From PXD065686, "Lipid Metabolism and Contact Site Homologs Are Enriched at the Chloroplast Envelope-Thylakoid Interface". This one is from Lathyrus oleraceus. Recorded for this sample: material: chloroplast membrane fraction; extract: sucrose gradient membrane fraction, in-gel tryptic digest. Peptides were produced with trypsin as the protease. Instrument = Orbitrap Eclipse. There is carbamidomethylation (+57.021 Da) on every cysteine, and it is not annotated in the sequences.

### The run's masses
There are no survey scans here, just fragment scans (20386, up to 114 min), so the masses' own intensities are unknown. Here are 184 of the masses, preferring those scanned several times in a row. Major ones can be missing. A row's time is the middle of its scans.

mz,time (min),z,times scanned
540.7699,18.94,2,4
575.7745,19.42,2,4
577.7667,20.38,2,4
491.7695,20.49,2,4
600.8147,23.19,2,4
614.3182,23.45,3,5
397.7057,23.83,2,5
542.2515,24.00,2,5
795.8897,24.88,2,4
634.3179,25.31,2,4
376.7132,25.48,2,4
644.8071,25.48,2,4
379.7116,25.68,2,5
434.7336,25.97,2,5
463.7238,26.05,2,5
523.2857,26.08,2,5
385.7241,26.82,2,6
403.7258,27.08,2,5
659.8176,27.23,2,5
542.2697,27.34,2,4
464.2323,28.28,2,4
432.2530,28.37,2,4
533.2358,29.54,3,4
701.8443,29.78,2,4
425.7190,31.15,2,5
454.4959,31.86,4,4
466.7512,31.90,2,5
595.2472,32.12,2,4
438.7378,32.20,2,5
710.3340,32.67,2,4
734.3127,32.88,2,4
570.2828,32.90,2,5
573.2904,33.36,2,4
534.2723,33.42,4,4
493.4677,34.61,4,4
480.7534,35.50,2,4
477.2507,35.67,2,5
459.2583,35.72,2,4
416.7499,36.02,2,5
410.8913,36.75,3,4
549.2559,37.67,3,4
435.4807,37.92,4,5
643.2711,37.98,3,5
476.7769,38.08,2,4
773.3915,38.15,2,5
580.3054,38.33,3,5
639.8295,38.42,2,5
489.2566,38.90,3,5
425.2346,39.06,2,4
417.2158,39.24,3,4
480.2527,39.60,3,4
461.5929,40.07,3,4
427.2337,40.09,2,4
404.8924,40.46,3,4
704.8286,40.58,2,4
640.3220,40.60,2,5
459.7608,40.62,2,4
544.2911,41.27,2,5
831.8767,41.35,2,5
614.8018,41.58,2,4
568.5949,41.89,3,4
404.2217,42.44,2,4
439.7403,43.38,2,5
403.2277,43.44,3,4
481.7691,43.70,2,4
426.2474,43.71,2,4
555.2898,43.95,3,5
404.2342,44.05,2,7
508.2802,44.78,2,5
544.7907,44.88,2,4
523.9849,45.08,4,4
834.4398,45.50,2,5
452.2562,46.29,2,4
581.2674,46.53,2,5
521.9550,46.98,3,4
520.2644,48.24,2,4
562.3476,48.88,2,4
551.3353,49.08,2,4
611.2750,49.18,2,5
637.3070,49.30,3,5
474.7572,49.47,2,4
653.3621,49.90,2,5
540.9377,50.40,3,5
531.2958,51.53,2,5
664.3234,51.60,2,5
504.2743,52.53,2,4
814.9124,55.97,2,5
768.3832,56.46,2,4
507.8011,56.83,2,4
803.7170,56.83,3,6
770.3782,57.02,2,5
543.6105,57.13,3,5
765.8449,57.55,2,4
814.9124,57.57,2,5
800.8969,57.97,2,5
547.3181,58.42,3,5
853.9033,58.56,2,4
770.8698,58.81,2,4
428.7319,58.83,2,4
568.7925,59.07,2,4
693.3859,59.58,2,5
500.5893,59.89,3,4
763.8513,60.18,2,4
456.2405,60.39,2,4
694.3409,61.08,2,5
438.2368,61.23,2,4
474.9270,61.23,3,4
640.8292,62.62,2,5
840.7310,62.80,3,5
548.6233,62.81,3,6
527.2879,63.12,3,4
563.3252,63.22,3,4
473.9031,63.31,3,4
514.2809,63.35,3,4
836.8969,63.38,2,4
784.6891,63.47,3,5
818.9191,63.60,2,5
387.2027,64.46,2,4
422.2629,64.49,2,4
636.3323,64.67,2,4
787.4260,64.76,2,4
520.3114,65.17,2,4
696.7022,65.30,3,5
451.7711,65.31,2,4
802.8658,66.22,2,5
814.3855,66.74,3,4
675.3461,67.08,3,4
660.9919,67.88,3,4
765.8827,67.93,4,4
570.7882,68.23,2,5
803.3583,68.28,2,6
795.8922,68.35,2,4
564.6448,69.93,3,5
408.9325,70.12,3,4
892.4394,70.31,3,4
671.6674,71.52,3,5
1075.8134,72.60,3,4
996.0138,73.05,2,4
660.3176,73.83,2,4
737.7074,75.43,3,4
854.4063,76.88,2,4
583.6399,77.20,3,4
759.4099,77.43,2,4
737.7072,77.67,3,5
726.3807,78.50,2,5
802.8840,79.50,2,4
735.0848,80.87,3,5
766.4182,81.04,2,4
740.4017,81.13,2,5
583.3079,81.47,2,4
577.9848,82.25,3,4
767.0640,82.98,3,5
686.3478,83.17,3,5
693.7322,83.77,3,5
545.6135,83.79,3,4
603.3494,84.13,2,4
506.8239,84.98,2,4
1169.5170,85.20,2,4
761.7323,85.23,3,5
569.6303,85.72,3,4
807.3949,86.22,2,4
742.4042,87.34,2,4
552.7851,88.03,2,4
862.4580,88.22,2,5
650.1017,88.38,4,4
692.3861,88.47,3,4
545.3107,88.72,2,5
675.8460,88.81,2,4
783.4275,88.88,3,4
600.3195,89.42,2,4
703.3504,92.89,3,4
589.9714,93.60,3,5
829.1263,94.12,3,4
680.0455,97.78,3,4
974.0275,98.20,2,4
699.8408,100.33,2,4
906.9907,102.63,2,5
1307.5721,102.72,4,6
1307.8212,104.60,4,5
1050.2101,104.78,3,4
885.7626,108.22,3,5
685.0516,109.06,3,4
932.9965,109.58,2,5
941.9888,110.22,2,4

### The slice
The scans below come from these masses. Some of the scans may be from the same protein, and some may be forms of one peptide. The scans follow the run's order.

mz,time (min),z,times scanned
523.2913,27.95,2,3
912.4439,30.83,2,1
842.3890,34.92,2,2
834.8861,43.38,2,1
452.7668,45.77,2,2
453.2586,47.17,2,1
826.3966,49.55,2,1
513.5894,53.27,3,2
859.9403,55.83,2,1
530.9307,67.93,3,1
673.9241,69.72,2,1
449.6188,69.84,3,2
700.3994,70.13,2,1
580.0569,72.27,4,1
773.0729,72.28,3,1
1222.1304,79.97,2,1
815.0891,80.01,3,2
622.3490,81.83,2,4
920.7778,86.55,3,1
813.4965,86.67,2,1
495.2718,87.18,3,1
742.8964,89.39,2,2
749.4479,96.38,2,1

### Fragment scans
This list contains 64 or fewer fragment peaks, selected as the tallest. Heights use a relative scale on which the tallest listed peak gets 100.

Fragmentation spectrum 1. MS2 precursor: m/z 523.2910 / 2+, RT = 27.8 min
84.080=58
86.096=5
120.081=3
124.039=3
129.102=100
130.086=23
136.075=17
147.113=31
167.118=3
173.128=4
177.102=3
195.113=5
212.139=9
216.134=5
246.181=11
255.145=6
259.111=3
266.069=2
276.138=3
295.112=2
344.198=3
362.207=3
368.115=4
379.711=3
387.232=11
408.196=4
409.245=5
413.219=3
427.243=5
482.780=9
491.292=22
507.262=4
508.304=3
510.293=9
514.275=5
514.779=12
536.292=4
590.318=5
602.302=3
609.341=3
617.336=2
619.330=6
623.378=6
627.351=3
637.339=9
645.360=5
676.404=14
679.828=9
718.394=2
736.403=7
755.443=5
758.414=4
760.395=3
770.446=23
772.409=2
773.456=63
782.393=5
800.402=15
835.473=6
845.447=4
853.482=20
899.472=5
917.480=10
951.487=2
Assigned peaks: 147.113 [y1 +K], 246.181 [y2 +V], 409.245 [y3 +Y], 510.293 [y4 +T], 623.378 [y5 +I], 770.446 [y6 +F], 917.480 [y7 +M[+15.9949]], 276.138 [b2 +KM[+15.9949]], 536.292 [b4 +FI], 637.339 [b5 +T], 800.402 [b6 +Y], 899.472 [b7 +V], 129.102 [y1-H2O], 130.086 [y1-NH3], 853.482 [y7-CH4SO], 212.139 [b2-CH4SO], 259.111 [b2-NH3], 619.330 [b5-H2O], 736.403 [b6-CH4SO], 782.393 [b6-H2O], 835.473 [b7-CH4SO], 609.341 [a5], 772.409 [a6], 491.292 [precursor-CH4SO²⁺], 514.779 [precursor-NH3²⁺], 344.198 [int. FIT-H2O], 362.207 [int. FIT], 408.196 [int. M[+15.9949]FI], 84.080 [K-NH3 immonium], 86.096 [L/I immonium], 120.081 [F immonium], 136.075 [Y immonium]
Potential peptides:
  KM[+15.9949]FITYVK (confident)
Protein: Protein TIC110, chloroplastic (TIC110, O24303)

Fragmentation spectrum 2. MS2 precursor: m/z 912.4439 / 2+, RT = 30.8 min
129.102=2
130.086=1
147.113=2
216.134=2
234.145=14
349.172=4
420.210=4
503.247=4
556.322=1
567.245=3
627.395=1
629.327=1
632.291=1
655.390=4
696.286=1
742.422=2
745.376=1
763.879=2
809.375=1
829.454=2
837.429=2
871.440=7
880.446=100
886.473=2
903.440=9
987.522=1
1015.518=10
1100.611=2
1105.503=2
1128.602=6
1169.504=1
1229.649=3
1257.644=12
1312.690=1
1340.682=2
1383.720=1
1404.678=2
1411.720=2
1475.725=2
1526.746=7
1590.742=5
Assigned peaks: 147.113 [y1 +K], 234.145 [y2 +S], 349.172 [y3 +D], 420.210 [y4 +A], 567.245 [y5 +M[+15.9949]], 696.286 [y6 +E], 809.375 [y7 +L], 1169.504 [y11], 556.322 [b5], 655.390 [b6 +V], 742.422 [b7 +S], 829.454 [b8 +S], 886.473 [b9 +G], 1015.518 [b10 +E], 1128.602 [b11 +L], 1257.644 [b12 +E], 629.327 [b12²⁺], 1404.678 [b13 +M[+15.9949]], 1475.725 [b14 +A], 1590.742 [b15 +D], 129.102 [y1-H2O], 130.086 [y1-NH3], 216.134 [y2-H2O], 503.247 [y5-CH4SO], 632.291 [y6-CH4SO], 745.376 [y7-CH4SO], 1105.503 [y11-CH4SO], 1340.682 [b13-CH4SO], 1411.720 [b14-CH4SO], 1526.746 [b15-CH4SO], 627.395 [a6], 987.522 [a10], 1100.611 [a11], 1229.649 [a12], 880.446 [precursor-CH4SO²⁺], 903.440 [precursor-H2O²⁺]
Potential peptides:
  RLGQTVSSGELEM[+15.9949]ADSK (confident)
Protein: Protein TIC110, chloroplastic (TIC110, O24303)

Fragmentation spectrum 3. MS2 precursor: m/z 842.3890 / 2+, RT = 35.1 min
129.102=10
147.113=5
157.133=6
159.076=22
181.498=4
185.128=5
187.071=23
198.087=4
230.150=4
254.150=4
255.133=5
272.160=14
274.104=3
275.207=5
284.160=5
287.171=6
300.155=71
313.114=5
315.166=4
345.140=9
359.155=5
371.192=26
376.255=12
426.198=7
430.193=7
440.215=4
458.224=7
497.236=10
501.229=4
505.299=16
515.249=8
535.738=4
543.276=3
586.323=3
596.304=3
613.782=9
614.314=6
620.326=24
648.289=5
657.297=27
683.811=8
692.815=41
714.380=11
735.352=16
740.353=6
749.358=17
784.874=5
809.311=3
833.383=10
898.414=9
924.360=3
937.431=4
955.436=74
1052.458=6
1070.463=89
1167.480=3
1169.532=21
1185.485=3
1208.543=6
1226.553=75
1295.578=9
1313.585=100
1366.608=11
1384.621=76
Assigned peaks: 147.113 [y1 +K], 275.207 [y2 +K], 376.255 [y3 +T], 505.299 [y4 +E], 620.326 [y5 +D], 735.352 [y6 +D], 898.414 [y7 +Y], 955.436 [y8 +G], 1070.463 [y9 +D], 535.738 [y9²⁺], 1169.532 [y10 +V], 1226.553 [y11 +G], 613.782 [y11²⁺], 1313.585 [y12 +S], 657.297 [y12²⁺], 1384.621 [y13 +A], 692.815 [y13²⁺], 749.358 [y14²⁺ +I], 784.874 [y15²⁺ +A], 187.071 [b2 +DA], 300.155 [b3 +I], 371.192 [b4 +A], 458.224 [b5 +S], 515.249 [b6 +G], 614.314 [b7 +V], 129.102 [y1-H2O], 937.431 [y8-H2O], 1052.458 [y9-H2O], 1208.543 [y11-H2O], 1295.578 [y12-H2O], 648.289 [y12-H2O²⁺], 1366.608 [y13-H2O], 683.811 [y13-H2O²⁺], 740.353 [y14-H2O²⁺], 440.215 [b5-H2O], 497.236 [b6-H2O], 596.304 [b7-H2O], 159.076 [a2], 272.160 [a3], 586.323 [a7], 833.383 [precursor-H2O²⁺], 157.133 [int. AI-CO], 185.128 [int. AI], 230.150 [int. TK], 315.166 [int. ASGV], 359.155 [int. SGVD]
Potential peptides:
  DAIASGVDGYDDETKK (confident)
Protein: Protein TIC110, chloroplastic (TIC110, O24303)

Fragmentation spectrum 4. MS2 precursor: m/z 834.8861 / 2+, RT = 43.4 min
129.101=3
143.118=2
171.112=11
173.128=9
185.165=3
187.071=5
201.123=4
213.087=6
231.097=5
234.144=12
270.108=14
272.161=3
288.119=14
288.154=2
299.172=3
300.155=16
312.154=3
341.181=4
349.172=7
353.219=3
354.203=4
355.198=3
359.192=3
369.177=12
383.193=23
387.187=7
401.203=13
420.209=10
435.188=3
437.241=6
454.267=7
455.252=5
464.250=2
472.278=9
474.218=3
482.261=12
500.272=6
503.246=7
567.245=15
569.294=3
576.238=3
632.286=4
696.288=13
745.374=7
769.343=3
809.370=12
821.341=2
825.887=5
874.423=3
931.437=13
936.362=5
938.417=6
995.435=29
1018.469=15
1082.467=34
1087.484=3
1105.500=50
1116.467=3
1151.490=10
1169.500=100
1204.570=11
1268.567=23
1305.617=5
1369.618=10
Relative to scan 2, the neutral mass is about 155.12 Da lighter. Recurring here: scan 2's y2, y3, y4, y5, y6, y7 and y11. Moved by the same mass: that scan's b5 to 401.203 (b4 here), b6 to 500.272 (b5 here).
Assigned peaks: 234.144 [y2 +SK], 349.172 [y3 +D], 420.209 [y4 +A], 567.245 [y5 +M[+15.9949]], 696.288 [y6 +E], 809.370 [y7 +L], 938.417 [y8 +E], 995.435 [y9 +G], 1082.467 [y10 +S], 1169.500 [y11 +S], 1268.567 [y12 +V], 1369.618 [y13 +T], 171.112 [b2 +LG], 300.155 [b3 +Q[+0.9840]], 401.203 [b4 +T], 500.272 [b5 +V], 129.101 [y1-H2O], 503.246 [y5-CH4SO], 632.286 [y6-CH4SO], 745.374 [y7-CH4SO], 931.437 [y9-CH4SO], 1018.469 [y10-CH4SO], 1105.500 [y11-CH4SO], 1151.490 [y11-H2O], 1204.570 [y12-CH4SO], 1305.617 [y13-CH4SO], 769.343 [y15-H2O²⁺], 383.193 [b4-H2O], 482.261 [b5-H2O], 569.294 [b6-H2O], 143.118 [a2], 272.161 [a3], 472.278 [a5], 825.887 [precursor-H2O²⁺], 173.128 [int. TV-CO], 187.071 [int. GQ[+0.9840]], 201.123 [int. TV], 213.087 [int. Q[+0.9840]T-H2O], 231.097 [int. Q[+0.9840]T], 270.108 [int. GQ[+0.9840]T-H2O], 288.119 [int. GQ[+0.9840]T], 288.154 [int. TVS], 387.187 [int. GQ[+0.9840]TV]
Potential peptides:
  LGQ[+0.9840]TVSSGELEM[+15.9949]ADSK (confident)
Protein: Protein TIC110, chloroplastic (TIC110, O24303)

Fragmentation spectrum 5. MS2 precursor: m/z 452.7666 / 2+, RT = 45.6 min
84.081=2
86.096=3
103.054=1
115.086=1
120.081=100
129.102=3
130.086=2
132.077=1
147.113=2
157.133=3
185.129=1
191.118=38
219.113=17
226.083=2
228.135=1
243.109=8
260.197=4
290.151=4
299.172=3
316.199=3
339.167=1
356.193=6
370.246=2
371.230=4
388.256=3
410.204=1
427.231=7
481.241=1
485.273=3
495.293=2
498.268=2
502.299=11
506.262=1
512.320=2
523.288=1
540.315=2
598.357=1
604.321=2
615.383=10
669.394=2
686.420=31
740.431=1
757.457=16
Assigned peaks: 147.113 [y1 +K], 260.197 [y2 +L], 388.256 [y3 +Q], 502.299 [y4 +N], 615.383 [y5 +L], 686.420 [y6 +A], 757.457 [y7 +A], 219.113 [b2 +FA], 290.151 [b3 +A], 129.102 [y1-H2O], 130.086 [y1-NH3], 370.246 [y3-H2O], 371.230 [y3-NH3], 485.273 [y4-NH3], 598.357 [y5-NH3], 669.394 [y6-NH3], 740.431 [y7-NH3], 191.118 [a2], 157.133 [int. AL-CO], 185.129 [int. AL], 228.135 [int. LN], 243.109 [int. NQ], 299.172 [int. ALN], 356.193 [int. LNQ], 427.231 [int. ALNQ], 84.081 [K-NH3 immonium], 86.096 [L/I immonium], 120.081 [F immonium]
Potential peptides:
  FAALNQLK (confident)
Protein: Protein TIC110, chloroplastic (TIC110, O24303)

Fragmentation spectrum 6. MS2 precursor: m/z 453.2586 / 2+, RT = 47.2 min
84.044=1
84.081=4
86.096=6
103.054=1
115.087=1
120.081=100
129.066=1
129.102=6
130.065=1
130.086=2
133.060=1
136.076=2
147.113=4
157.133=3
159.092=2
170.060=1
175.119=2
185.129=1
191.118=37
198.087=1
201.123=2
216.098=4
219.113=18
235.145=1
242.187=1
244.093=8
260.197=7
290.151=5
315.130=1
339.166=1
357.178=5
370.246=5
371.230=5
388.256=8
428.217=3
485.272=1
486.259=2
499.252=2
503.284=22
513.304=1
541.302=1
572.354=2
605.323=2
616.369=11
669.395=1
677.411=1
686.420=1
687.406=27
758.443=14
Against scan 5, the neutral mass is about 0.98 Da heavier. The peaks in common include that scan's b2, b3, y1, y2 and y3. Shifted by that mass: scan 5's y4 to 503.284, y5 to 616.369, y6 to 687.406, y7 to 758.443.
Assigned peaks: 147.113 [y1 +K], 260.197 [y2 +L], 388.256 [y3 +Q], 503.284 [y4 +N[+0.9840]], 616.369 [y5 +L], 687.406 [y6 +A], 758.443 [y7 +A], 219.113 [b2 +FA], 290.151 [b3 +A], 129.102 [y1-H2O], 130.086 [y1-NH3], 242.187 [y2-H2O], 370.246 [y3-H2O], 371.230 [y3-NH3], 485.272 [y4-H2O], 486.259 [y4-NH3], 191.118 [a2], 157.133 [int. AL-CO], 185.129 [int. AL], 216.098 [int. N[+0.9840]Q-CO], 244.093 [int. N[+0.9840]Q], 357.178 [int. LN[+0.9840]Q], 428.217 [int. ALN[+0.9840]Q], 84.044 [Q-NH3 immonium], 84.081 [K-NH3 immonium], 86.096 [L/I immonium], 120.081 [F immonium]
Potential peptides:
  FAALN[+0.9840]QLK (confident)
Protein: Protein TIC110, chloroplastic (TIC110, O24303)

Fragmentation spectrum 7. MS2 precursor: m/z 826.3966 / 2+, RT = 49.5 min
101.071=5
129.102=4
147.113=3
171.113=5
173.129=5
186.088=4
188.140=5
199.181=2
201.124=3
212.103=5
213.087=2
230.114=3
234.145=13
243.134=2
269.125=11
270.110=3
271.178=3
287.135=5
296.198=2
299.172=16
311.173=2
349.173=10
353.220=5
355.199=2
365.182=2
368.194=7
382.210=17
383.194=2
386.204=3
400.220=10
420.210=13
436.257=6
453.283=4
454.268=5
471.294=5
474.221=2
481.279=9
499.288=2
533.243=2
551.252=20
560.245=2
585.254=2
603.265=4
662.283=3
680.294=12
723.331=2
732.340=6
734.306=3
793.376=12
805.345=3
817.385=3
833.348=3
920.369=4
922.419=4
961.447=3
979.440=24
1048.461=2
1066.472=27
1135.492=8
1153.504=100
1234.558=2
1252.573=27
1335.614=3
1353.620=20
Relative to scan 4, the neutral mass is about 16.98 Da lighter. The peaks in common include scan 4's b2, y2, y3 and y4.
Assigned peaks: 147.113 [y1 +K], 234.145 [y2 +S], 349.173 [y3 +D], 420.210 [y4 +A], 551.252 [y5 +M], 680.294 [y6 +E], 793.376 [y7 +L], 922.419 [y8 +E], 979.440 [y9 +G], 1066.472 [y10 +S], 1153.504 [y11 +S], 1252.573 [y12 +V], 1353.620 [y13 +T], 171.113 [b2 +LG], 299.172 [b3 +Q], 400.220 [b4 +T], 499.288 [b5 +V], 129.102 [y1-H2O], 533.243 [y5-H2O], 662.283 [y6-H2O], 1048.461 [y10-H2O], 1135.492 [y11-H2O], 1234.558 [y12-H2O], 1335.614 [y13-H2O], 732.340 [y14-H2O²⁺], 382.210 [b4-H2O], 383.194 [b4-NH3], 481.279 [b5-H2O], 271.178 [a3], 471.294 [a5], 817.385 [precursor-H2O²⁺], 173.129 [int. TV-CO], 186.088 [int. GQ], 201.124 [int. TV], 212.103 [int. QT-H2O], 230.114 [int. QT], 243.134 [int. EL], 269.125 [int. GQT-H2O], 287.135 [int. GQT], 386.204 [int. GQTV], 101.071 [Q immonium]
Potential peptides:
  LGQTVSSGELEMADSK (confident)
Protein: Protein TIC110, chloroplastic (TIC110, O24303)

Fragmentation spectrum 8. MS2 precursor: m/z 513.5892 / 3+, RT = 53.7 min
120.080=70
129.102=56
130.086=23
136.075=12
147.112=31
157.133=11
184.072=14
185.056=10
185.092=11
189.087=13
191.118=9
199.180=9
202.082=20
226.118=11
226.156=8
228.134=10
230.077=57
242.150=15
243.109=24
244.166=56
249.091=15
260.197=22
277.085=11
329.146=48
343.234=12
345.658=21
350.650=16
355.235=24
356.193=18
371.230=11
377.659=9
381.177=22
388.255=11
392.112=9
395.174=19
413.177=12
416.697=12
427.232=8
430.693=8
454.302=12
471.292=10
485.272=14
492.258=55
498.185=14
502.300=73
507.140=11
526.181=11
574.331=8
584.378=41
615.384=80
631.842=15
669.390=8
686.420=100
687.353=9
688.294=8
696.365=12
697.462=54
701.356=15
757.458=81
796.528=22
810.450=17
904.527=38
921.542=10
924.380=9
Compared with scan 6, the neutral mass is about 633.24 Da heavier. Recurring here: scan 6's y1, y2 and y3.
Assigned peaks: 147.112 [y1 +K], 260.197 [y2 +L], 388.255 [y3 +Q], 502.300 [y4 +N], 615.384 [y5 +L], 686.420 [y6 +A], 757.458 [y7 +A], 904.527 [y8 +F], 574.331 [y10²⁺ +N[+0.9840]K], 631.842 [y11²⁺ +D], 696.365 [y12²⁺ +E], 277.085 [b2 +M[+15.9949]E], 392.112 [b3 +D], 507.140 [b4 +N[+0.9840]], 924.380 [b8], 129.102 [y1-H2O], 130.086 [y1-NH3], 371.230 [y3-NH3], 485.272 [y4-NH3], 669.390 [y6-NH3], 687.353 [y12-H2O²⁺], 249.091 [a2], 492.258 [precursor-CH4SO³⁺], 228.134 [int. LN], 242.150 [int. QL], 243.109 [int. NQ], 356.193 [int. LNQ], 427.232 [int. ALNQ], 120.080 [F immonium]
Potential peptides:
  M[+15.9949]EDN[+0.9840]KFAALNQLK (confident)
Protein: Protein TIC110, chloroplastic (TIC110, O24303)

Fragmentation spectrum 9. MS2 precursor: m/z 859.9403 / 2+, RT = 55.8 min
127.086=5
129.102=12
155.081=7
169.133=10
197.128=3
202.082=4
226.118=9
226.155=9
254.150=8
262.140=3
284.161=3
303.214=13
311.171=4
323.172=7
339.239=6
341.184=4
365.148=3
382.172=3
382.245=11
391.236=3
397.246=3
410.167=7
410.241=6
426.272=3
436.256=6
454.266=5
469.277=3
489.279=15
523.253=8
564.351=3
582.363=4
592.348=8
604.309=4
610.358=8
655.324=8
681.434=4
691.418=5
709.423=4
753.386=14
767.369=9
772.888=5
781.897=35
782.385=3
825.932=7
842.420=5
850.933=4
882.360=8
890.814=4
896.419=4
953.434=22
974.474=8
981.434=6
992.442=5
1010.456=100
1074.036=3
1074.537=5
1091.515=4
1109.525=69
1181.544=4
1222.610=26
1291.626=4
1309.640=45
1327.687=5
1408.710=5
Assigned peaks: 303.214 [y2 +RK], 489.279 [y4 +AD], 604.309 [y5 +D], 767.369 [y6 +Y], 896.419 [y7 +E], 953.434 [y8 +G], 1010.456 [y9 +G], 1109.525 [y10 +V], 1222.610 [y11 +L], 1309.640 [y12 +S], 655.324 [y12²⁺], 1408.710 [y13 +V], 753.386 [y14²⁺ +P], 781.897 [y15²⁺ +G], 311.171 [b4], 410.241 [b5 +V], 610.358 [b7 +SL], 709.423 [b8 +V], 992.442 [y9-H2O], 1091.515 [y10-H2O], 1291.626 [y12-H2O], 772.888 [y15-H2O²⁺], 592.348 [b7-H2O], 691.418 [b8-H2O], 129.102 [a2], 382.245 [a5], 582.363 [a7], 681.434 [a8], 850.933 [precursor-H2O²⁺], 127.086 [int. GP-CO], 155.081 [int. GP], 169.133 [int. PV-CO], 197.128 [int. PV], 254.150 [int. VGP], 284.161 [int. PVS], 341.184 [int. GPVS], 397.246 [int. PVSL]
Potential peptides:
  GVGPVSLVGGEYDADRK (confident)
Protein: Protein TIC110, chloroplastic (TIC110, O24303)

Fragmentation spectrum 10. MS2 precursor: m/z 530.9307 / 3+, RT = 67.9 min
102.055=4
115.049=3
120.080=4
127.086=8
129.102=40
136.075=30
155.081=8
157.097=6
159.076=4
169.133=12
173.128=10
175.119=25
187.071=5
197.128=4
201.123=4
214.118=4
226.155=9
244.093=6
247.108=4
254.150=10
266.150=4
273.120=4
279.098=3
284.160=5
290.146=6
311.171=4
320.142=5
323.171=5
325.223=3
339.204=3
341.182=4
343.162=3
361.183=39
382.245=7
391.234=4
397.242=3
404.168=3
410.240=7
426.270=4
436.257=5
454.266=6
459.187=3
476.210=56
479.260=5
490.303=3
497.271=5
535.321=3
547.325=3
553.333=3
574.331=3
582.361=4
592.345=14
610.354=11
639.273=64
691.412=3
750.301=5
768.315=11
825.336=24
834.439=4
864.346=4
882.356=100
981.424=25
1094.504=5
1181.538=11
Compared with scan 9, this peptide measures about 128.10 Da lighter. Shared peaks include scan 9's b4, b5 and b7. Moved by the same mass: that scan's y2 to 175.119 (y1 here), y4 to 361.183 (y3 here), y5 to 476.210 (y4 here), y6 to 639.273 (y5 here), y7 to 768.315 (y6 here).
Assigned peaks: 175.119 [y1 +R], 290.146 [y2 +D], 361.183 [y3 +A], 476.210 [y4 +D], 639.273 [y5 +Y], 320.142 [y5²⁺], 768.315 [y6 +E], 825.336 [y7 +G], 882.356 [y8 +G], 981.424 [y9 +V], 1094.504 [y10 +L], 1181.538 [y11 +S], 157.097 [b2 +GV], 214.118 [b3 +G], 311.171 [b4 +P], 410.240 [b5 +V], 497.271 [b6 +S], 610.354 [b7 +L], 273.120 [y2-NH3], 459.187 [y4-NH3], 750.301 [y6-H2O], 404.168 [y7-H2O²⁺], 864.346 [y8-H2O], 479.260 [b6-H2O], 592.345 [b7-H2O], 691.412 [b8-H2O], 129.102 [a2], 382.245 [a5], 582.361 [a7], 115.049 [int. GG], 127.086 [int. GP-CO], 155.081 [int. GP], 159.076 [int. GE-CO], 169.133 [int. PV-CO], 173.128 [int. SL-CO], 187.071 [int. GE], 197.128 [int. PV], 201.123 [int. SL], 244.093 [int. GGE], 254.150 [int. VGP], 266.150 [int. PVS-H2O], 279.098 [int. YD], 284.160 [int. PVS], 341.182 [int. GPVS], 343.162 [int. VGGE], 397.242 [int. PVSL], 553.333 [int. PVSLVG], 102.055 [E immonium], 136.075 [Y immonium]
Potential peptides:
  GVGPVSLVGGEYDADR (confident)
Protein: Protein TIC110, chloroplastic (TIC110, O24303)

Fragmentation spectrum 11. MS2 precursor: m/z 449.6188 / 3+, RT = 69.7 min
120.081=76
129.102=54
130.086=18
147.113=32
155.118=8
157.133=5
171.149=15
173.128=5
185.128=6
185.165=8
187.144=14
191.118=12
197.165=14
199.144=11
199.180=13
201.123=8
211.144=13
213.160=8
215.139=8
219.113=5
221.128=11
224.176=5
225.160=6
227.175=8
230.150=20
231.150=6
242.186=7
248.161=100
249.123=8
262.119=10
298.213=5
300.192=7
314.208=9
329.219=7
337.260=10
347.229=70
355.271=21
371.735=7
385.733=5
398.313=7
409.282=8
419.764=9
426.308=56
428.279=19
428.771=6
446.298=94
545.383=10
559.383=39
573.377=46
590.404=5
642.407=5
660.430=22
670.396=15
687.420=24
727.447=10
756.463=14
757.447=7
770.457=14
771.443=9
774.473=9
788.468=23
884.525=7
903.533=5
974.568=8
Assigned peaks: 147.113 [y1 +K], 248.161 [y2 +T], 347.229 [y3 +V], 446.298 [y4 +V], 559.383 [y5 +L], 660.430 [y6 +T], 774.473 [y7 +N], 242.186 [b2 +KL], 355.271 [b3 +I], 426.308 [b4 +A], 573.377 [b5 +F], 687.420 [b6 +N], 788.468 [b7 +T], 129.102 [y1-H2O], 130.086 [y1-NH3], 230.150 [y2-H2O], 329.219 [y3-H2O], 215.139 [y4-NH3²⁺], 756.463 [y7-H2O], 757.447 [y7-NH3], 903.533 [y8-H2O], 974.568 [y9-H2O], 224.176 [b2-H2O], 225.160 [b2-NH3], 337.260 [b3-H2O], 409.282 [b4-NH3], 670.396 [b6-NH3], 770.457 [b7-H2O], 771.443 [b7-NH3], 385.733 [b7-H2O²⁺], 884.525 [b8-NH3], 398.313 [a4], 545.383 [a5], 157.133 [int. IA-CO], 171.149 [int. VV-CO], 173.128 [int. VT-CO], 185.128 [int. IA], 185.165 [int. LV-CO], 191.118 [int. AF-CO], 199.144 [int. VV], 199.180 [int. LI-CO], 201.123 [int. VT], 213.160 [int. LV], 219.113 [int. AF], 227.175 [int. LI], 262.119 [int. FN], 298.213 [int. LIA], 300.192 [int. VVT], 314.208 [int. TLV], 120.081 [F immonium]
Potential peptides:
  KLIAFNTLVVTK (confident)
Protein: Protein TIC110, chloroplastic (TIC110, O24303)

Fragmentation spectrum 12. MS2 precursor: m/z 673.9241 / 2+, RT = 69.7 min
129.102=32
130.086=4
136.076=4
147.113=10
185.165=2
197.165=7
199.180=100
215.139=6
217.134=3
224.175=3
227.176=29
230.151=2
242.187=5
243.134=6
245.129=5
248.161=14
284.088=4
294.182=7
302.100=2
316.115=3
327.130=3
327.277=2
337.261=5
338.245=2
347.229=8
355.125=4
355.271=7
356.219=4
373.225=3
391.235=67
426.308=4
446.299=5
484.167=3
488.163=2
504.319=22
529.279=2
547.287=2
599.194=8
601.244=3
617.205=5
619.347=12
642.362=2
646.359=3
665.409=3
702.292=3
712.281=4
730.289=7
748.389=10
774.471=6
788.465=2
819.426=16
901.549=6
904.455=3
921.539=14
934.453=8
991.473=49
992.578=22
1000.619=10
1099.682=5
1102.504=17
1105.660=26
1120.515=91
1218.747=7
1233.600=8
The same neutral mass as scan 11, at another charge and at about the same time. Shared peaks include that scan's b3, b4, b7, y1, y2, y3, y4 and y7.
Assigned peaks: 147.113 [y1 +K], 248.161 [y2 +T], 347.229 [y3 +V], 446.299 [y4 +V], 774.471 [y7 +NTL], 921.539 [y8 +F], 992.578 [y9 +A], 1105.660 [y10 +I], 1218.747 [y11 +L], 242.187 [b2 +KL], 355.271 [b3 +I], 426.308 [b4 +A], 788.465 [b7 +FNT], 901.549 [b8 +L], 1000.619 [b9 +V], 1099.682 [b10 +V], 129.102 [y1-H2O], 130.086 [y1-NH3], 230.151 [y2-H2O], 224.175 [b2-H2O], 337.261 [b3-H2O], 338.245 [b3-NH3], 327.277 [a3], 665.409 [precursor-NH3²⁺]
Potential peptides:
  KLIAFNTLVVTK (confident)
Protein: Protein TIC110, chloroplastic (TIC110, O24303)
Further peaks fit a co-eluting peptide: IIEGDAEDLPFK (2+), giving 227.176 [b2], 294.182 [y2], 356.219 [b3], 391.235 [y3], 504.319 [y4], 619.347 [y5], 748.389 [y6], 819.426 [y7], 934.453 [y8], 991.473 [y9], 1120.515 [y10], 1233.600 [y11]

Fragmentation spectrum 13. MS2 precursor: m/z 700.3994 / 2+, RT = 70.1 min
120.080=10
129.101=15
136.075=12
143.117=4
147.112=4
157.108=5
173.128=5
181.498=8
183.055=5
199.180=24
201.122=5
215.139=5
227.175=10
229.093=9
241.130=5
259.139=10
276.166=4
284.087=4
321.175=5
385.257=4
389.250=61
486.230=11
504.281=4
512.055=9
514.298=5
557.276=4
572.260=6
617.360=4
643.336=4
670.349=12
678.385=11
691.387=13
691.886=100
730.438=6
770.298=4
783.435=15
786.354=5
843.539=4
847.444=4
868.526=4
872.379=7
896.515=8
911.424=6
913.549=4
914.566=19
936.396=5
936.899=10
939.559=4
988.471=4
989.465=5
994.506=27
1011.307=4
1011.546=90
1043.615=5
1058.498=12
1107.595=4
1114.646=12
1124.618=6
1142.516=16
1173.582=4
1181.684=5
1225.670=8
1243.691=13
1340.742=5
Assigned peaks: 276.166 [y2 +TR], 389.250 [y3 +I], 504.281 [y4 +D], 617.360 [y5 +L], 730.438 [y6 +L], 843.539 [y7 +I], 914.566 [y8 +A], 1043.615 [y9 +E], 1114.646 [y10 +A], 1243.691 [y11 +E], 486.230 [b4], 557.276 [b5 +A], 670.349 [b6 +I], 783.435 [b7 +L], 896.515 [b8 +L], 1011.546 [b9 +D], 1124.618 [b10 +I], 1225.670 [b11 +T], 157.108 [y1-H2O], 259.139 [y2-NH3], 994.506 [b9-NH3], 1107.595 [b10-NH3], 868.526 [a8], 691.387 [precursor-H2O²⁺], 691.886 [precursor-NH3²⁺], 199.180 [int. IL-CO], 215.139 [int. IT], 227.175 [int. IL]
Potential peptides:
  REAEAILLDITR (confident)
Protein: Protein TIC110, chloroplastic (TIC110, O24303)

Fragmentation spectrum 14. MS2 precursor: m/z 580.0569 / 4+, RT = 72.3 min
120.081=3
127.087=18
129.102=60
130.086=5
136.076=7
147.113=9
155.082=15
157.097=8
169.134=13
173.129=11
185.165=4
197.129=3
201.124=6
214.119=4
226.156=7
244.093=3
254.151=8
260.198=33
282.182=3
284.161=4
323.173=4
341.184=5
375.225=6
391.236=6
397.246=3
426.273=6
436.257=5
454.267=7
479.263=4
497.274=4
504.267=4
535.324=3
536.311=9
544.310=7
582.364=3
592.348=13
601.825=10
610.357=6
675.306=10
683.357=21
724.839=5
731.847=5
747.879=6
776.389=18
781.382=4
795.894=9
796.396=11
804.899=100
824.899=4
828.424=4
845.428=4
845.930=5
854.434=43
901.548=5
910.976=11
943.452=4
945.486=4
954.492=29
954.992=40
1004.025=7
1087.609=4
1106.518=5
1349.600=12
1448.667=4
Against scan 9, the neutral mass is about 598.33 Da heavier. Shared peaks include that scan's b7. Moved by the same mass, divided by the ion's charge: scan 9's y2 to 901.548 (y7 here), y4 to 1087.609 (y9 here), y12²⁺ to 954.492 (y17²⁺ here).
Assigned peaks: 147.113 [y1 +K], 260.198 [y2 +L], 375.225 [y3 +D], 504.267 [y4 +E], 901.548 [y7 +RKI], 1087.609 [y9 +AD], 544.310 [y9²⁺], 601.825 [y10²⁺ +D], 683.357 [y11²⁺ +Y], 747.879 [y12²⁺ +E], 776.389 [y13²⁺ +G], 804.899 [y14²⁺ +G], 854.434 [y15²⁺ +V], 910.976 [y16²⁺ +L], 954.492 [y17²⁺ +S], 1004.025 [y18²⁺ +V], 157.097 [b2 +GV], 214.119 [b3 +G], 497.274 [b6 +PVS], 610.357 [b7 +L], 130.086 [y1-NH3], 795.894 [y14-H2O²⁺], 845.428 [y15-H2O²⁺], 945.486 [y17-H2O²⁺], 479.263 [b6-H2O], 592.348 [b7-H2O], 129.102 [a2], 582.364 [a7], 127.087 [int. GP-CO], 155.082 [int. GP], 169.134 [int. PV-CO], 173.129 [int. SL-CO], 197.129 [int. PV], 201.124 [int. SL], 244.093 [int. GGE], 254.151 [int. VGP], 284.161 [int. PVS], 341.184 [int. GPVS], 397.246 [int. PVSL], 136.076 [Y immonium], 796.396 [y14-H2O²⁺ 13C], 845.930 [y15-H2O²⁺ 13C], 954.992 [y17²⁺ 13C]
Potential peptides:
  GVGPVSLVGGEYDADRKIEDLK (confident)
Protein: Protein TIC110, chloroplastic (TIC110, O24303)

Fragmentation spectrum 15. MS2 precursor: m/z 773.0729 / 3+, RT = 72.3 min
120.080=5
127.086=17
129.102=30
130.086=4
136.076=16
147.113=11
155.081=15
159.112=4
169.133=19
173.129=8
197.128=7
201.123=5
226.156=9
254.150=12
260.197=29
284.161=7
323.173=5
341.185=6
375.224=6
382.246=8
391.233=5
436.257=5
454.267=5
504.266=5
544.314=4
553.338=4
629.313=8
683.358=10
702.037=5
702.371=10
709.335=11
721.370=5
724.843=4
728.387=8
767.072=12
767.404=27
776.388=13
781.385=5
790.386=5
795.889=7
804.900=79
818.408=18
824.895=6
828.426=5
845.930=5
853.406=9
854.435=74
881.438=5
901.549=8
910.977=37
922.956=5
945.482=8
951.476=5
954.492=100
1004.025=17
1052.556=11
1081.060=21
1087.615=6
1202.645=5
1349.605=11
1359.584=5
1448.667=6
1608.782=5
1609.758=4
Same neutral mass as scan 14, at another charge and at about the same time. Shared peaks include scan 14's y9²⁺, y11²⁺, y13²⁺, y14²⁺, y15²⁺, y16²⁺, y17²⁺ and y18²⁺.
Assigned peaks: 147.113 [y1 +K], 260.197 [y2 +L], 375.224 [y3 +D], 504.266 [y4 +E], 901.549 [y7 +RKI], 1087.615 [y9 +AD], 544.314 [y9²⁺], 1202.645 [y10 +D], 683.358 [y11²⁺ +Y], 776.388 [y13²⁺ +GE], 1608.782 [y14 +G], 804.900 [y14²⁺], 854.435 [y15²⁺ +V], 910.977 [y16²⁺ +L], 954.492 [y17²⁺ +S], 1004.025 [y18²⁺ +V], 1052.556 [y19²⁺ +P], 702.037 [y19³⁺], 1081.060 [y20²⁺ +G], 130.086 [y1-NH3], 795.889 [y14-H2O²⁺], 845.930 [y15-NH3²⁺], 945.482 [y17-H2O²⁺], 129.102 [a2], 767.072 [precursor-H2O³⁺], 767.404 [precursor-NH3³⁺], 127.086 [int. GP-CO], 155.081 [int. GP], 169.133 [int. PV-CO], 173.129 [int. SL-CO], 197.128 [int. PV], 201.123 [int. SL], 254.150 [int. VGP], 284.161 [int. PVS], 341.185 [int. GPVS], 553.338 [int. PVSLVG], 136.076 [Y immonium], 702.371 [y19³⁺ 13C]
Potential peptides:
  GVGPVSLVGGEYDADRKIEDLK (confident)
Protein: Protein TIC110, chloroplastic (TIC110, O24303)

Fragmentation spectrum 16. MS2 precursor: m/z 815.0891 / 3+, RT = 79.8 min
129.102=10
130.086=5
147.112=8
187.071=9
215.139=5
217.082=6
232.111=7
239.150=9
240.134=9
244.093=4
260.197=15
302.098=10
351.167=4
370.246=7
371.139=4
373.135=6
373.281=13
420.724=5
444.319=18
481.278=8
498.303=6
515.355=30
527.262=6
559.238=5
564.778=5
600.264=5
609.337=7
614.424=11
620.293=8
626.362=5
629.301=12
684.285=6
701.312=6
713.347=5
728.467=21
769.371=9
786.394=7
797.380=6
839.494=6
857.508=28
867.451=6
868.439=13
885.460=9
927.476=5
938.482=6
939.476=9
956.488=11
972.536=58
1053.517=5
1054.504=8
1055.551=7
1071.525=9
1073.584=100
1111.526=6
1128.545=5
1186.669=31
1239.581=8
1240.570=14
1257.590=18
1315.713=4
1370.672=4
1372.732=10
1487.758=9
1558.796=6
Assigned peaks: 147.112 [y1 +K], 260.197 [y2 +L], 373.281 [y3 +L], 444.319 [y4 +A], 515.355 [y5 +A], 614.424 [y6 +V], 728.467 [y7 +N], 857.508 [y8 +E], 972.536 [y9 +D], 1073.584 [y10 +T], 1186.669 [y11 +L], 1315.713 [y12 +E], 1372.732 [y13 +G], 1487.758 [y14 +D], 1558.796 [y15 +A], 370.246 [b3 +QKL], 498.303 [b4 +Q], 626.362 [b5 +Q], 786.394 [b6 +C], 885.460 [b7 +V], 1071.525 [b9 +AD], 1128.545 [b10 +G], 564.778 [b10²⁺], 1257.590 [b11 +E], 629.301 [b11²⁺], 1370.672 [b12 +L], 129.102 [y1-H2O], 130.086 [y1-NH3], 839.494 [y8-H2O], 239.150 [b2-H2O], 240.134 [b2-NH3], 481.278 [b4-NH3], 609.337 [b5-NH3], 769.371 [b6-NH3], 867.451 [b7-H2O], 868.439 [b7-NH3], 938.482 [b8-H2O], 939.476 [b8-NH3], 1053.517 [b9-H2O], 1054.504 [b9-NH3], 527.262 [b9-H2O²⁺], 1111.526 [b10-NH3], 1239.581 [b11-H2O], 1240.570 [b11-NH3], 620.293 [b11-H2O²⁺], 187.071 [int. AD], 215.139 [int. LT], 217.082 [int. TD], 244.093 [int. EN], 302.098 [int. DGE], 373.135 [int. ADGE]
Potential peptides:
  QKLQQCVADGELTDENVAALLK (confident)
Protein: Protein TIC110, chloroplastic (TIC110, O24303)

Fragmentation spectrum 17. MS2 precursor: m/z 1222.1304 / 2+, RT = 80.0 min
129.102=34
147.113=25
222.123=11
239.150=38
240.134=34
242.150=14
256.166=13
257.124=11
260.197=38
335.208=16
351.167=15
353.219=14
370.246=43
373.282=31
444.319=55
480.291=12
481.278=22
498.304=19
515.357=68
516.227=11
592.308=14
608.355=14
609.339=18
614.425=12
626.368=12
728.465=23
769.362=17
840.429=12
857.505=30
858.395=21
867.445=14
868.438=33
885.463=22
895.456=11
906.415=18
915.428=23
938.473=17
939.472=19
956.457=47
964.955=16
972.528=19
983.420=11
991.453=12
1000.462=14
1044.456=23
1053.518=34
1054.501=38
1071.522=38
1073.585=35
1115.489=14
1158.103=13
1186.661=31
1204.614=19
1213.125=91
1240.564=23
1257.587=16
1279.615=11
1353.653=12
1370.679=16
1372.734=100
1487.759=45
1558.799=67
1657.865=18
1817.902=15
Same neutral mass as scan 16, in a different charge state and at about the same time. Recurring here: that scan's y7, y8, y9, y10, y11, y13, y14 and y15.
Assigned peaks: 147.113 [y1 +K], 260.197 [y2 +L], 373.282 [y3 +L], 444.319 [y4 +A], 515.357 [y5 +A], 614.425 [y6 +V], 728.465 [y7 +N], 857.505 [y8 +E], 972.528 [y9 +D], 1073.585 [y10 +T], 1186.661 [y11 +L], 1372.734 [y13 +GE], 1487.759 [y14 +D], 1558.799 [y15 +A], 1657.865 [y16 +V], 1817.902 [y17 +C], 1158.103 [y21²⁺], 370.246 [b3 +QKL], 498.304 [b4 +Q], 626.368 [b5 +Q], 885.463 [b7 +CV], 1071.522 [b9 +AD], 1257.587 [b11 +GE], 1370.679 [b12 +L], 858.395 [b15²⁺ +TDE], 915.428 [b16²⁺ +N], 964.955 [b17²⁺ +V], 1000.462 [b18²⁺ +A], 129.102 [y1-H2O], 239.150 [b2-H2O], 240.134 [b2-NH3], 353.219 [b3-NH3], 480.291 [b4-H2O], 481.278 [b4-NH3], 608.355 [b5-H2O], 609.339 [b5-NH3], 769.362 [b6-NH3], 867.445 [b7-H2O], 868.438 [b7-NH3], 939.472 [b8-NH3], 1053.518 [b9-H2O], 1054.501 [b9-NH3], 1240.564 [b11-NH3], 1353.653 [b12-NH3], 906.415 [b16-H2O²⁺], 1213.125 [precursor-H2O²⁺], 242.150 [int. LQ], 256.166 [int. AAL], 257.124 [int. QQ], 516.227 [int. QQCV]
Potential peptides:
  QKLQQCVADGELTDENVAALLK (confident)
Protein: Protein TIC110, chloroplastic (TIC110, O24303)

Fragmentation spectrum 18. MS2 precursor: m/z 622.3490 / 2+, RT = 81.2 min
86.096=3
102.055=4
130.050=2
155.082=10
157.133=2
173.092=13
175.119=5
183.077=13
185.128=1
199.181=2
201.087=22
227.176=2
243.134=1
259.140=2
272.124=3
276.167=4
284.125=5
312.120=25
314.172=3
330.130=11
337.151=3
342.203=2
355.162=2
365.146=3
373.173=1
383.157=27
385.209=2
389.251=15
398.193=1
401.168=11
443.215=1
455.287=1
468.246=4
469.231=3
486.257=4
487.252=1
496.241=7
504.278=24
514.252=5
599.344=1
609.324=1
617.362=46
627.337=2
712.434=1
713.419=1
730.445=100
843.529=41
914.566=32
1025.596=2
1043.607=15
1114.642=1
Against scan 13, this peptide measures about 156.10 Da lighter. Shared peaks include that scan's y3, y4, y5, y6, y7, y8, y9 and y10. Moved by the same mass: that scan's b4 to 330.130 (b3 here), b5 to 401.168 (b4 here), b6 to 514.252 (b5 here), b7 to 627.337 (b6 here).
Assigned peaks: 175.119 [y1 +R], 276.167 [y2 +T], 389.251 [y3 +I], 504.278 [y4 +D], 617.362 [y5 +L], 730.445 [y6 +L], 843.529 [y7 +I], 914.566 [y8 +A], 1043.607 [y9 +E], 1114.642 [y10 +A], 201.087 [b2 +EA], 330.130 [b3 +E], 401.168 [b4 +A], 514.252 [b5 +I], 627.337 [b6 +L], 259.140 [y2-NH3], 487.252 [y4-NH3], 712.434 [y6-H2O], 713.419 [y6-NH3], 1025.596 [y9-H2O], 183.077 [b2-H2O], 312.120 [b3-H2O], 383.157 [b4-H2O], 496.241 [b5-H2O], 609.324 [b6-H2O], 102.055 [a1], 173.092 [a2], 373.173 [a4], 486.257 [a5], 599.344 [a6], 157.133 [int. AI-CO], 185.128 [int. AI], 199.181 [int. IL-CO], 227.176 [int. IL], 272.124 [int. AEA], 314.172 [int. EAI], 342.203 [int. LLD], 385.209 [int. AEAI], 455.287 [int. ILLD], 86.096 [L/I immonium]
Potential peptides:
  EAEAILLDITR (confident)
Protein: Protein TIC110, chloroplastic (TIC110, O24303)

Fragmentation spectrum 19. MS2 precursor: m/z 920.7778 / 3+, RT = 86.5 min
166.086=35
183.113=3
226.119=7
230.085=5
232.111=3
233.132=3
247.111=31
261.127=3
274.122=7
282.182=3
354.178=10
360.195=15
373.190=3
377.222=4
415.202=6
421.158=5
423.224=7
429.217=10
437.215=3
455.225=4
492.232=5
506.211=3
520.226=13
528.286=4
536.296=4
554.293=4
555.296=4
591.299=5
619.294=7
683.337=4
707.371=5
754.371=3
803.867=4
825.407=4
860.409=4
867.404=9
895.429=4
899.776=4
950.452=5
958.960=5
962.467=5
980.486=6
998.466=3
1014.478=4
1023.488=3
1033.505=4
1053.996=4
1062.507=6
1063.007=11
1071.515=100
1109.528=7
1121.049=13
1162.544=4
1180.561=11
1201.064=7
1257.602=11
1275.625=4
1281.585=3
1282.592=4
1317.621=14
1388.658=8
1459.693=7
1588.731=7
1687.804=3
Assigned peaks: 423.224 [y3 +FEK], 707.371 [y6 +GNL], 867.404 [y7 +C], 980.486 [y8 +I], 1109.528 [y9 +E], 1180.561 [y10 +A], 1317.621 [y11 +H], 1388.658 [y12 +A], 1459.693 [y13 +A], 1588.731 [y14 +E], 1687.804 [y15 +V], 958.960 [y17²⁺ +QT], 1071.515 [y19²⁺ +PQ], 1121.049 [y20²⁺ +V], 1201.064 [y21²⁺ +C], 1257.602 [y22²⁺ +L], 247.111 [b2 +VM[+15.9949]], 360.195 [b3 +L], 520.226 [b4 +C], 619.294 [b5 +V], 962.467 [y8-H2O], 1162.544 [y10-H2O], 950.452 [y17-NH3²⁺], 1014.478 [y18-NH3²⁺], 1062.507 [y19-H2O²⁺], 1063.007 [y19-NH3²⁺], 183.113 [b2-CH4SO], 555.296 [b5-CH4SO], 492.232 [a4], 591.299 [a5], 226.119 [int. PQ], 233.132 [int. M[+15.9949]L-CO], 261.127 [int. M[+15.9949]L], 274.122 [int. LC], 354.178 [int. PQQ], 373.190 [int. LCV], 421.158 [int. M[+15.9949]LC], 455.225 [int. PQQT], 554.293 [int. PQQTV], 683.337 [int. PQQTVE]
Potential peptides:
  VM[+15.9949]LCVPQQTVEAAHAEICGNLFEK (confident)
Protein: Protein TIC110, chloroplastic (TIC110, O24303)

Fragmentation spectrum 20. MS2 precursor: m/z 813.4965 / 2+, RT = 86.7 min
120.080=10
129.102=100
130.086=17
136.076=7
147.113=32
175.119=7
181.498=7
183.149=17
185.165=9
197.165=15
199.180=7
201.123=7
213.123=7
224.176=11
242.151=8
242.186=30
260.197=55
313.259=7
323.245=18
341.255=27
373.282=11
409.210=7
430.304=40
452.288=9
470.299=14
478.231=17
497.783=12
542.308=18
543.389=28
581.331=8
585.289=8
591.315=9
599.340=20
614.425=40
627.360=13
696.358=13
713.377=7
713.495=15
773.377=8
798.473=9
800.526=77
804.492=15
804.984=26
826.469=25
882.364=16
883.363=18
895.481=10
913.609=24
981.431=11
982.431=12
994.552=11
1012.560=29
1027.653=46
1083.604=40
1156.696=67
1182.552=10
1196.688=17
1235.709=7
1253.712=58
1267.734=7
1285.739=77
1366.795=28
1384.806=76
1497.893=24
Assigned peaks: 147.113 [y1 +K], 260.197 [y2 +L], 373.282 [y3 +I], 430.304 [y4 +G], 543.389 [y5 +L], 614.425 [y6 +A], 713.495 [y7 +V], 800.526 [y8 +S], 913.609 [y9 +I], 1027.653 [y10 +N], 1156.696 [y11 +E], 1285.739 [y12 +E], 1384.806 [y13 +V], 1497.893 [y14 +L], 242.186 [b2 +KL], 341.255 [b3 +V], 470.299 [b4 +E], 599.340 [b5 +E], 713.377 [b6 +N], 826.469 [b7 +I], 1012.560 [b9 +SV], 1083.604 [b10 +A], 542.308 [b10²⁺], 1196.688 [b11 +L], 1253.712 [b12 +G], 627.360 [b12²⁺], 1366.795 [b13 +I], 129.102 [y1-H2O], 130.086 [y1-NH3], 1267.734 [y12-H2O], 224.176 [b2-H2O], 323.245 [b3-H2O], 452.288 [b4-H2O], 581.331 [b5-H2O], 696.358 [b6-NH3], 895.481 [b8-H2O], 994.552 [b9-H2O], 497.783 [b9-H2O²⁺], 1235.709 [b12-H2O], 313.259 [a3], 798.473 [a7], 804.492 [precursor-H2O²⁺], 804.984 [precursor-NH3²⁺], 201.123 [int. IS], 242.151 [int. ALG]
Potential peptides:
  KLVEENISVALGILK (confident)
Protein: Protein TIC110, chloroplastic (TIC110, O24303)

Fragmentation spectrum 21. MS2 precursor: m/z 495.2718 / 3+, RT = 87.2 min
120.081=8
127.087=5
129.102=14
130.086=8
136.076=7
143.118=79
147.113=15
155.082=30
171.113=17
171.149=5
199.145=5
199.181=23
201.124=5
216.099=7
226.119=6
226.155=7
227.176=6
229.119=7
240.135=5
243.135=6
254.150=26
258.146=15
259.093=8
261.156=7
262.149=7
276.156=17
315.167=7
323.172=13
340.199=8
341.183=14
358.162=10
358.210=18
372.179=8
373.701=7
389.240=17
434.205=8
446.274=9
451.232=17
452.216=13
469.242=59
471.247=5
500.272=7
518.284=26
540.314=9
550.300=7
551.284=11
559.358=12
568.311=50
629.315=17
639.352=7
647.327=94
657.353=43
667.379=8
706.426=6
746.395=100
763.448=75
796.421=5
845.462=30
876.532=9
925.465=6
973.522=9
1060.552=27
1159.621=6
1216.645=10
Assigned peaks: 147.113 [y1 +K], 276.156 [y2 +E], 389.240 [y3 +I], 518.284 [y4 +E], 647.327 [y5 +E], 746.395 [y6 +V], 373.701 [y6²⁺], 845.462 [y7 +V], 973.522 [y8 +Q], 1060.552 [y9 +S], 1159.621 [y10 +V], 1216.645 [y11 +G], 657.353 [y12²⁺ +P], 171.113 [b2 +AV], 639.352 [b7], 129.102 [y1-H2O], 130.086 [y1-NH3], 258.146 [y2-H2O], 500.272 [y4-H2O], 629.315 [y5-H2O], 143.118 [a2], 127.087 [int. PG-CO], 155.082 [int. PG], 171.149 [int. VV-CO], 199.145 [int. VV], 201.124 [int. VE-CO], 216.099 [int. SQ], 229.119 [int. VE], 243.135 [int. EI], 254.150 [int. VPG], 259.093 [int. EE], 315.167 [int. VSQ], 341.183 [int. PGVS], 358.162 [int. VEE], 372.179 [int. EEI], 469.242 [int. PGVSQ], 471.247 [int. VEEI], 568.311 [int. PGVSQV]
Potential peptides:
  AVPGVSQVVEEIEK (confident)
Protein: Protein TIC110, chloroplastic (TIC110, O24303)
Further peaks fit a co-eluting peptide: LLGFLALSR (2+), giving 227.176 [b2], 446.274 [y4], 559.358 [y5], 706.426 [y6], 763.448 [y7], 876.532 [y8]

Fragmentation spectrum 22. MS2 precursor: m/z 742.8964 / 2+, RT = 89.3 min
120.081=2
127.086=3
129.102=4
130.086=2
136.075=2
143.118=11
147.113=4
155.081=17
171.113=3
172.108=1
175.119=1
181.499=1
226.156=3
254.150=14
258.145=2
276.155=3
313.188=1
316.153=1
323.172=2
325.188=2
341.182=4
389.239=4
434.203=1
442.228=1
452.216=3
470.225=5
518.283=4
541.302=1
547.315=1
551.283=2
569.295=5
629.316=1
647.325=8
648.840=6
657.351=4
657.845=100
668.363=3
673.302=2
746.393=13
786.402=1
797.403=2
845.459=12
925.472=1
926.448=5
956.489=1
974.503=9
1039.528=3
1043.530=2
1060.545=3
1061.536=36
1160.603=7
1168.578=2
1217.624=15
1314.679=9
Relative to scan 21, the neutral mass is about 0.98 Da heavier. Recurring here: scan 21's b2, y1, y2, y3, y4, y5, y6 and y7. Moved by the same mass, divided by the ion's charge: scan 21's y8 to 974.503, y9 to 1061.536, y10 to 1160.603, y11 to 1217.624, y12²⁺ to 657.845.
Assigned peaks: 147.113 [y1 +K], 276.155 [y2 +E], 389.239 [y3 +I], 518.283 [y4 +E], 647.325 [y5 +E], 746.393 [y6 +V], 845.459 [y7 +V], 974.503 [y8 +Q[+0.9840]], 1061.536 [y9 +S], 1160.603 [y10 +V], 1217.624 [y11 +G], 1314.679 [y12 +P], 657.845 [y12²⁺], 171.113 [b2 +AV], 325.188 [b4 +PG], 129.102 [y1-H2O], 130.086 [y1-NH3], 258.145 [y2-H2O], 629.316 [y5-H2O], 956.489 [y8-H2O], 1043.530 [y9-H2O], 648.840 [y12-H2O²⁺], 143.118 [a2], 127.086 [int. PG-CO], 155.081 [int. PG], 254.150 [int. VPG], 316.153 [int. VSQ[+0.9840]], 341.182 [int. PGVS], 470.225 [int. PGVSQ[+0.9840]], 569.295 [int. PGVSQ[+0.9840]V]
Potential peptides:
  AVPGVSQ[+0.9840]VVEEIEK (confident)
Protein: Protein TIC110, chloroplastic (TIC110, O24303)

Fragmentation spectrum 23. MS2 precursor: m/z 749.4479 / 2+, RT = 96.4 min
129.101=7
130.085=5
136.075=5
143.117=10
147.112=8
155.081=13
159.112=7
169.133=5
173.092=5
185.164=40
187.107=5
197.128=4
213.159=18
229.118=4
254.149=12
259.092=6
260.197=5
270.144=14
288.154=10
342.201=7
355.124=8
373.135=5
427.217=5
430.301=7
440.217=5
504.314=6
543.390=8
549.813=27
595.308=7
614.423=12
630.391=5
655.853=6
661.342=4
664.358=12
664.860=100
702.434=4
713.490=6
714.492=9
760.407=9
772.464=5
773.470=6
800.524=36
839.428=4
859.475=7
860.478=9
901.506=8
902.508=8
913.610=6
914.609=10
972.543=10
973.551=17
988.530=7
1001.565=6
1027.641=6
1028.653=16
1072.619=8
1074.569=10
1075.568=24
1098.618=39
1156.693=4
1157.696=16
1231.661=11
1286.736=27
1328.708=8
Against scan 20, this peptide measures about 128.10 Da lighter. Recurring here: scan 20's y4, y5, y6, y7, y8, y9, y10 and y11. Shifted by that mass: that scan's b3 to 213.159 (b2 here), b4 to 342.201 (b3 here).
Assigned peaks: 147.112 [y1 +K], 260.197 [y2 +L], 430.301 [y4 +GI], 543.390 [y5 +L], 614.423 [y6 +A], 713.490 [y7 +V], 800.524 [y8 +S], 913.610 [y9 +I], 1027.641 [y10 +N], 1156.693 [y11 +E], 213.159 [b2 +LV], 342.201 [b3 +E], 129.101 [y1-H2O], 130.085 [y1-NH3], 185.164 [a2], 355.124 [int. EEN-H2O], 373.135 [int. EEN]
Potential peptides:
  LVEENISVALGILK (confident)
Protein: Protein TIC110, chloroplastic (TIC110, O24303)

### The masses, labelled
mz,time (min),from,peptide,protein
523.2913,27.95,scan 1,KM[+15.9949]FITYVK,TIC110
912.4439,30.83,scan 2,RLGQTVSSGELEM[+15.9949]ADSK,TIC110
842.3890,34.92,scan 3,DAIASGVDGYDDETKK,TIC110
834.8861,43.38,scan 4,LGQ[+0.9840]TVSSGELEM[+15.9949]ADSK,TIC110
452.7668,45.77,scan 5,FAALNQLK,TIC110
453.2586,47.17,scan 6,FAALN[+0.9840]QLK,TIC110
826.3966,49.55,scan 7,LGQTVSSGELEMADSK,TIC110
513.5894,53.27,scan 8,M[+15.9949]EDN[+0.9840]KFAALNQLK,TIC110
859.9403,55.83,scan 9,GVGPVSLVGGEYDADRK,TIC110
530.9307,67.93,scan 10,GVGPVSLVGGEYDADR,TIC110
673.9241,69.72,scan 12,KLIAFNTLVVTK,TIC110
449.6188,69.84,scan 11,KLIAFNTLVVTK,TIC110
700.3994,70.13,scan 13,REAEAILLDITR,TIC110
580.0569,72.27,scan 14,GVGPVSLVGGEYDADRKIEDLK,TIC110
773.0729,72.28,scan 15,GVGPVSLVGGEYDADRKIEDLK,TIC110
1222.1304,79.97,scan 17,QKLQQCVADGELTDENVAALLK,TIC110
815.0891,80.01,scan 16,QKLQQCVADGELTDENVAALLK,TIC110
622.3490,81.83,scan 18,EAEAILLDITR,TIC110
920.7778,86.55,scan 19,VM[+15.9949]LCVPQQTVEAAHAEICGNLFEK,TIC110
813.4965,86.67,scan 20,KLVEENISVALGILK,TIC110
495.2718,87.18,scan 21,AVPGVSQVVEEIEK,TIC110
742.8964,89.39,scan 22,AVPGVSQ[+0.9840]VVEEIEK,TIC110
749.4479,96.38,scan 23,LVEENISVALGILK,TIC110

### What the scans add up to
- Scans 1, 2, 3, 4, 5, 6, 7, 8, 9, 10, 11, 12, 13, 14, 15, 16, 17, 18, 19, 20, 21, 22 and 23: 17 peptides of Protein TIC110, chloroplastic (TIC110, O24303). These scans cover residues 329-343, 348-361, 384-405, 421-433, 441-452, 458-474, 502-523, 526-549, 553-568, 594-601 and 618-629 of its 996 residues.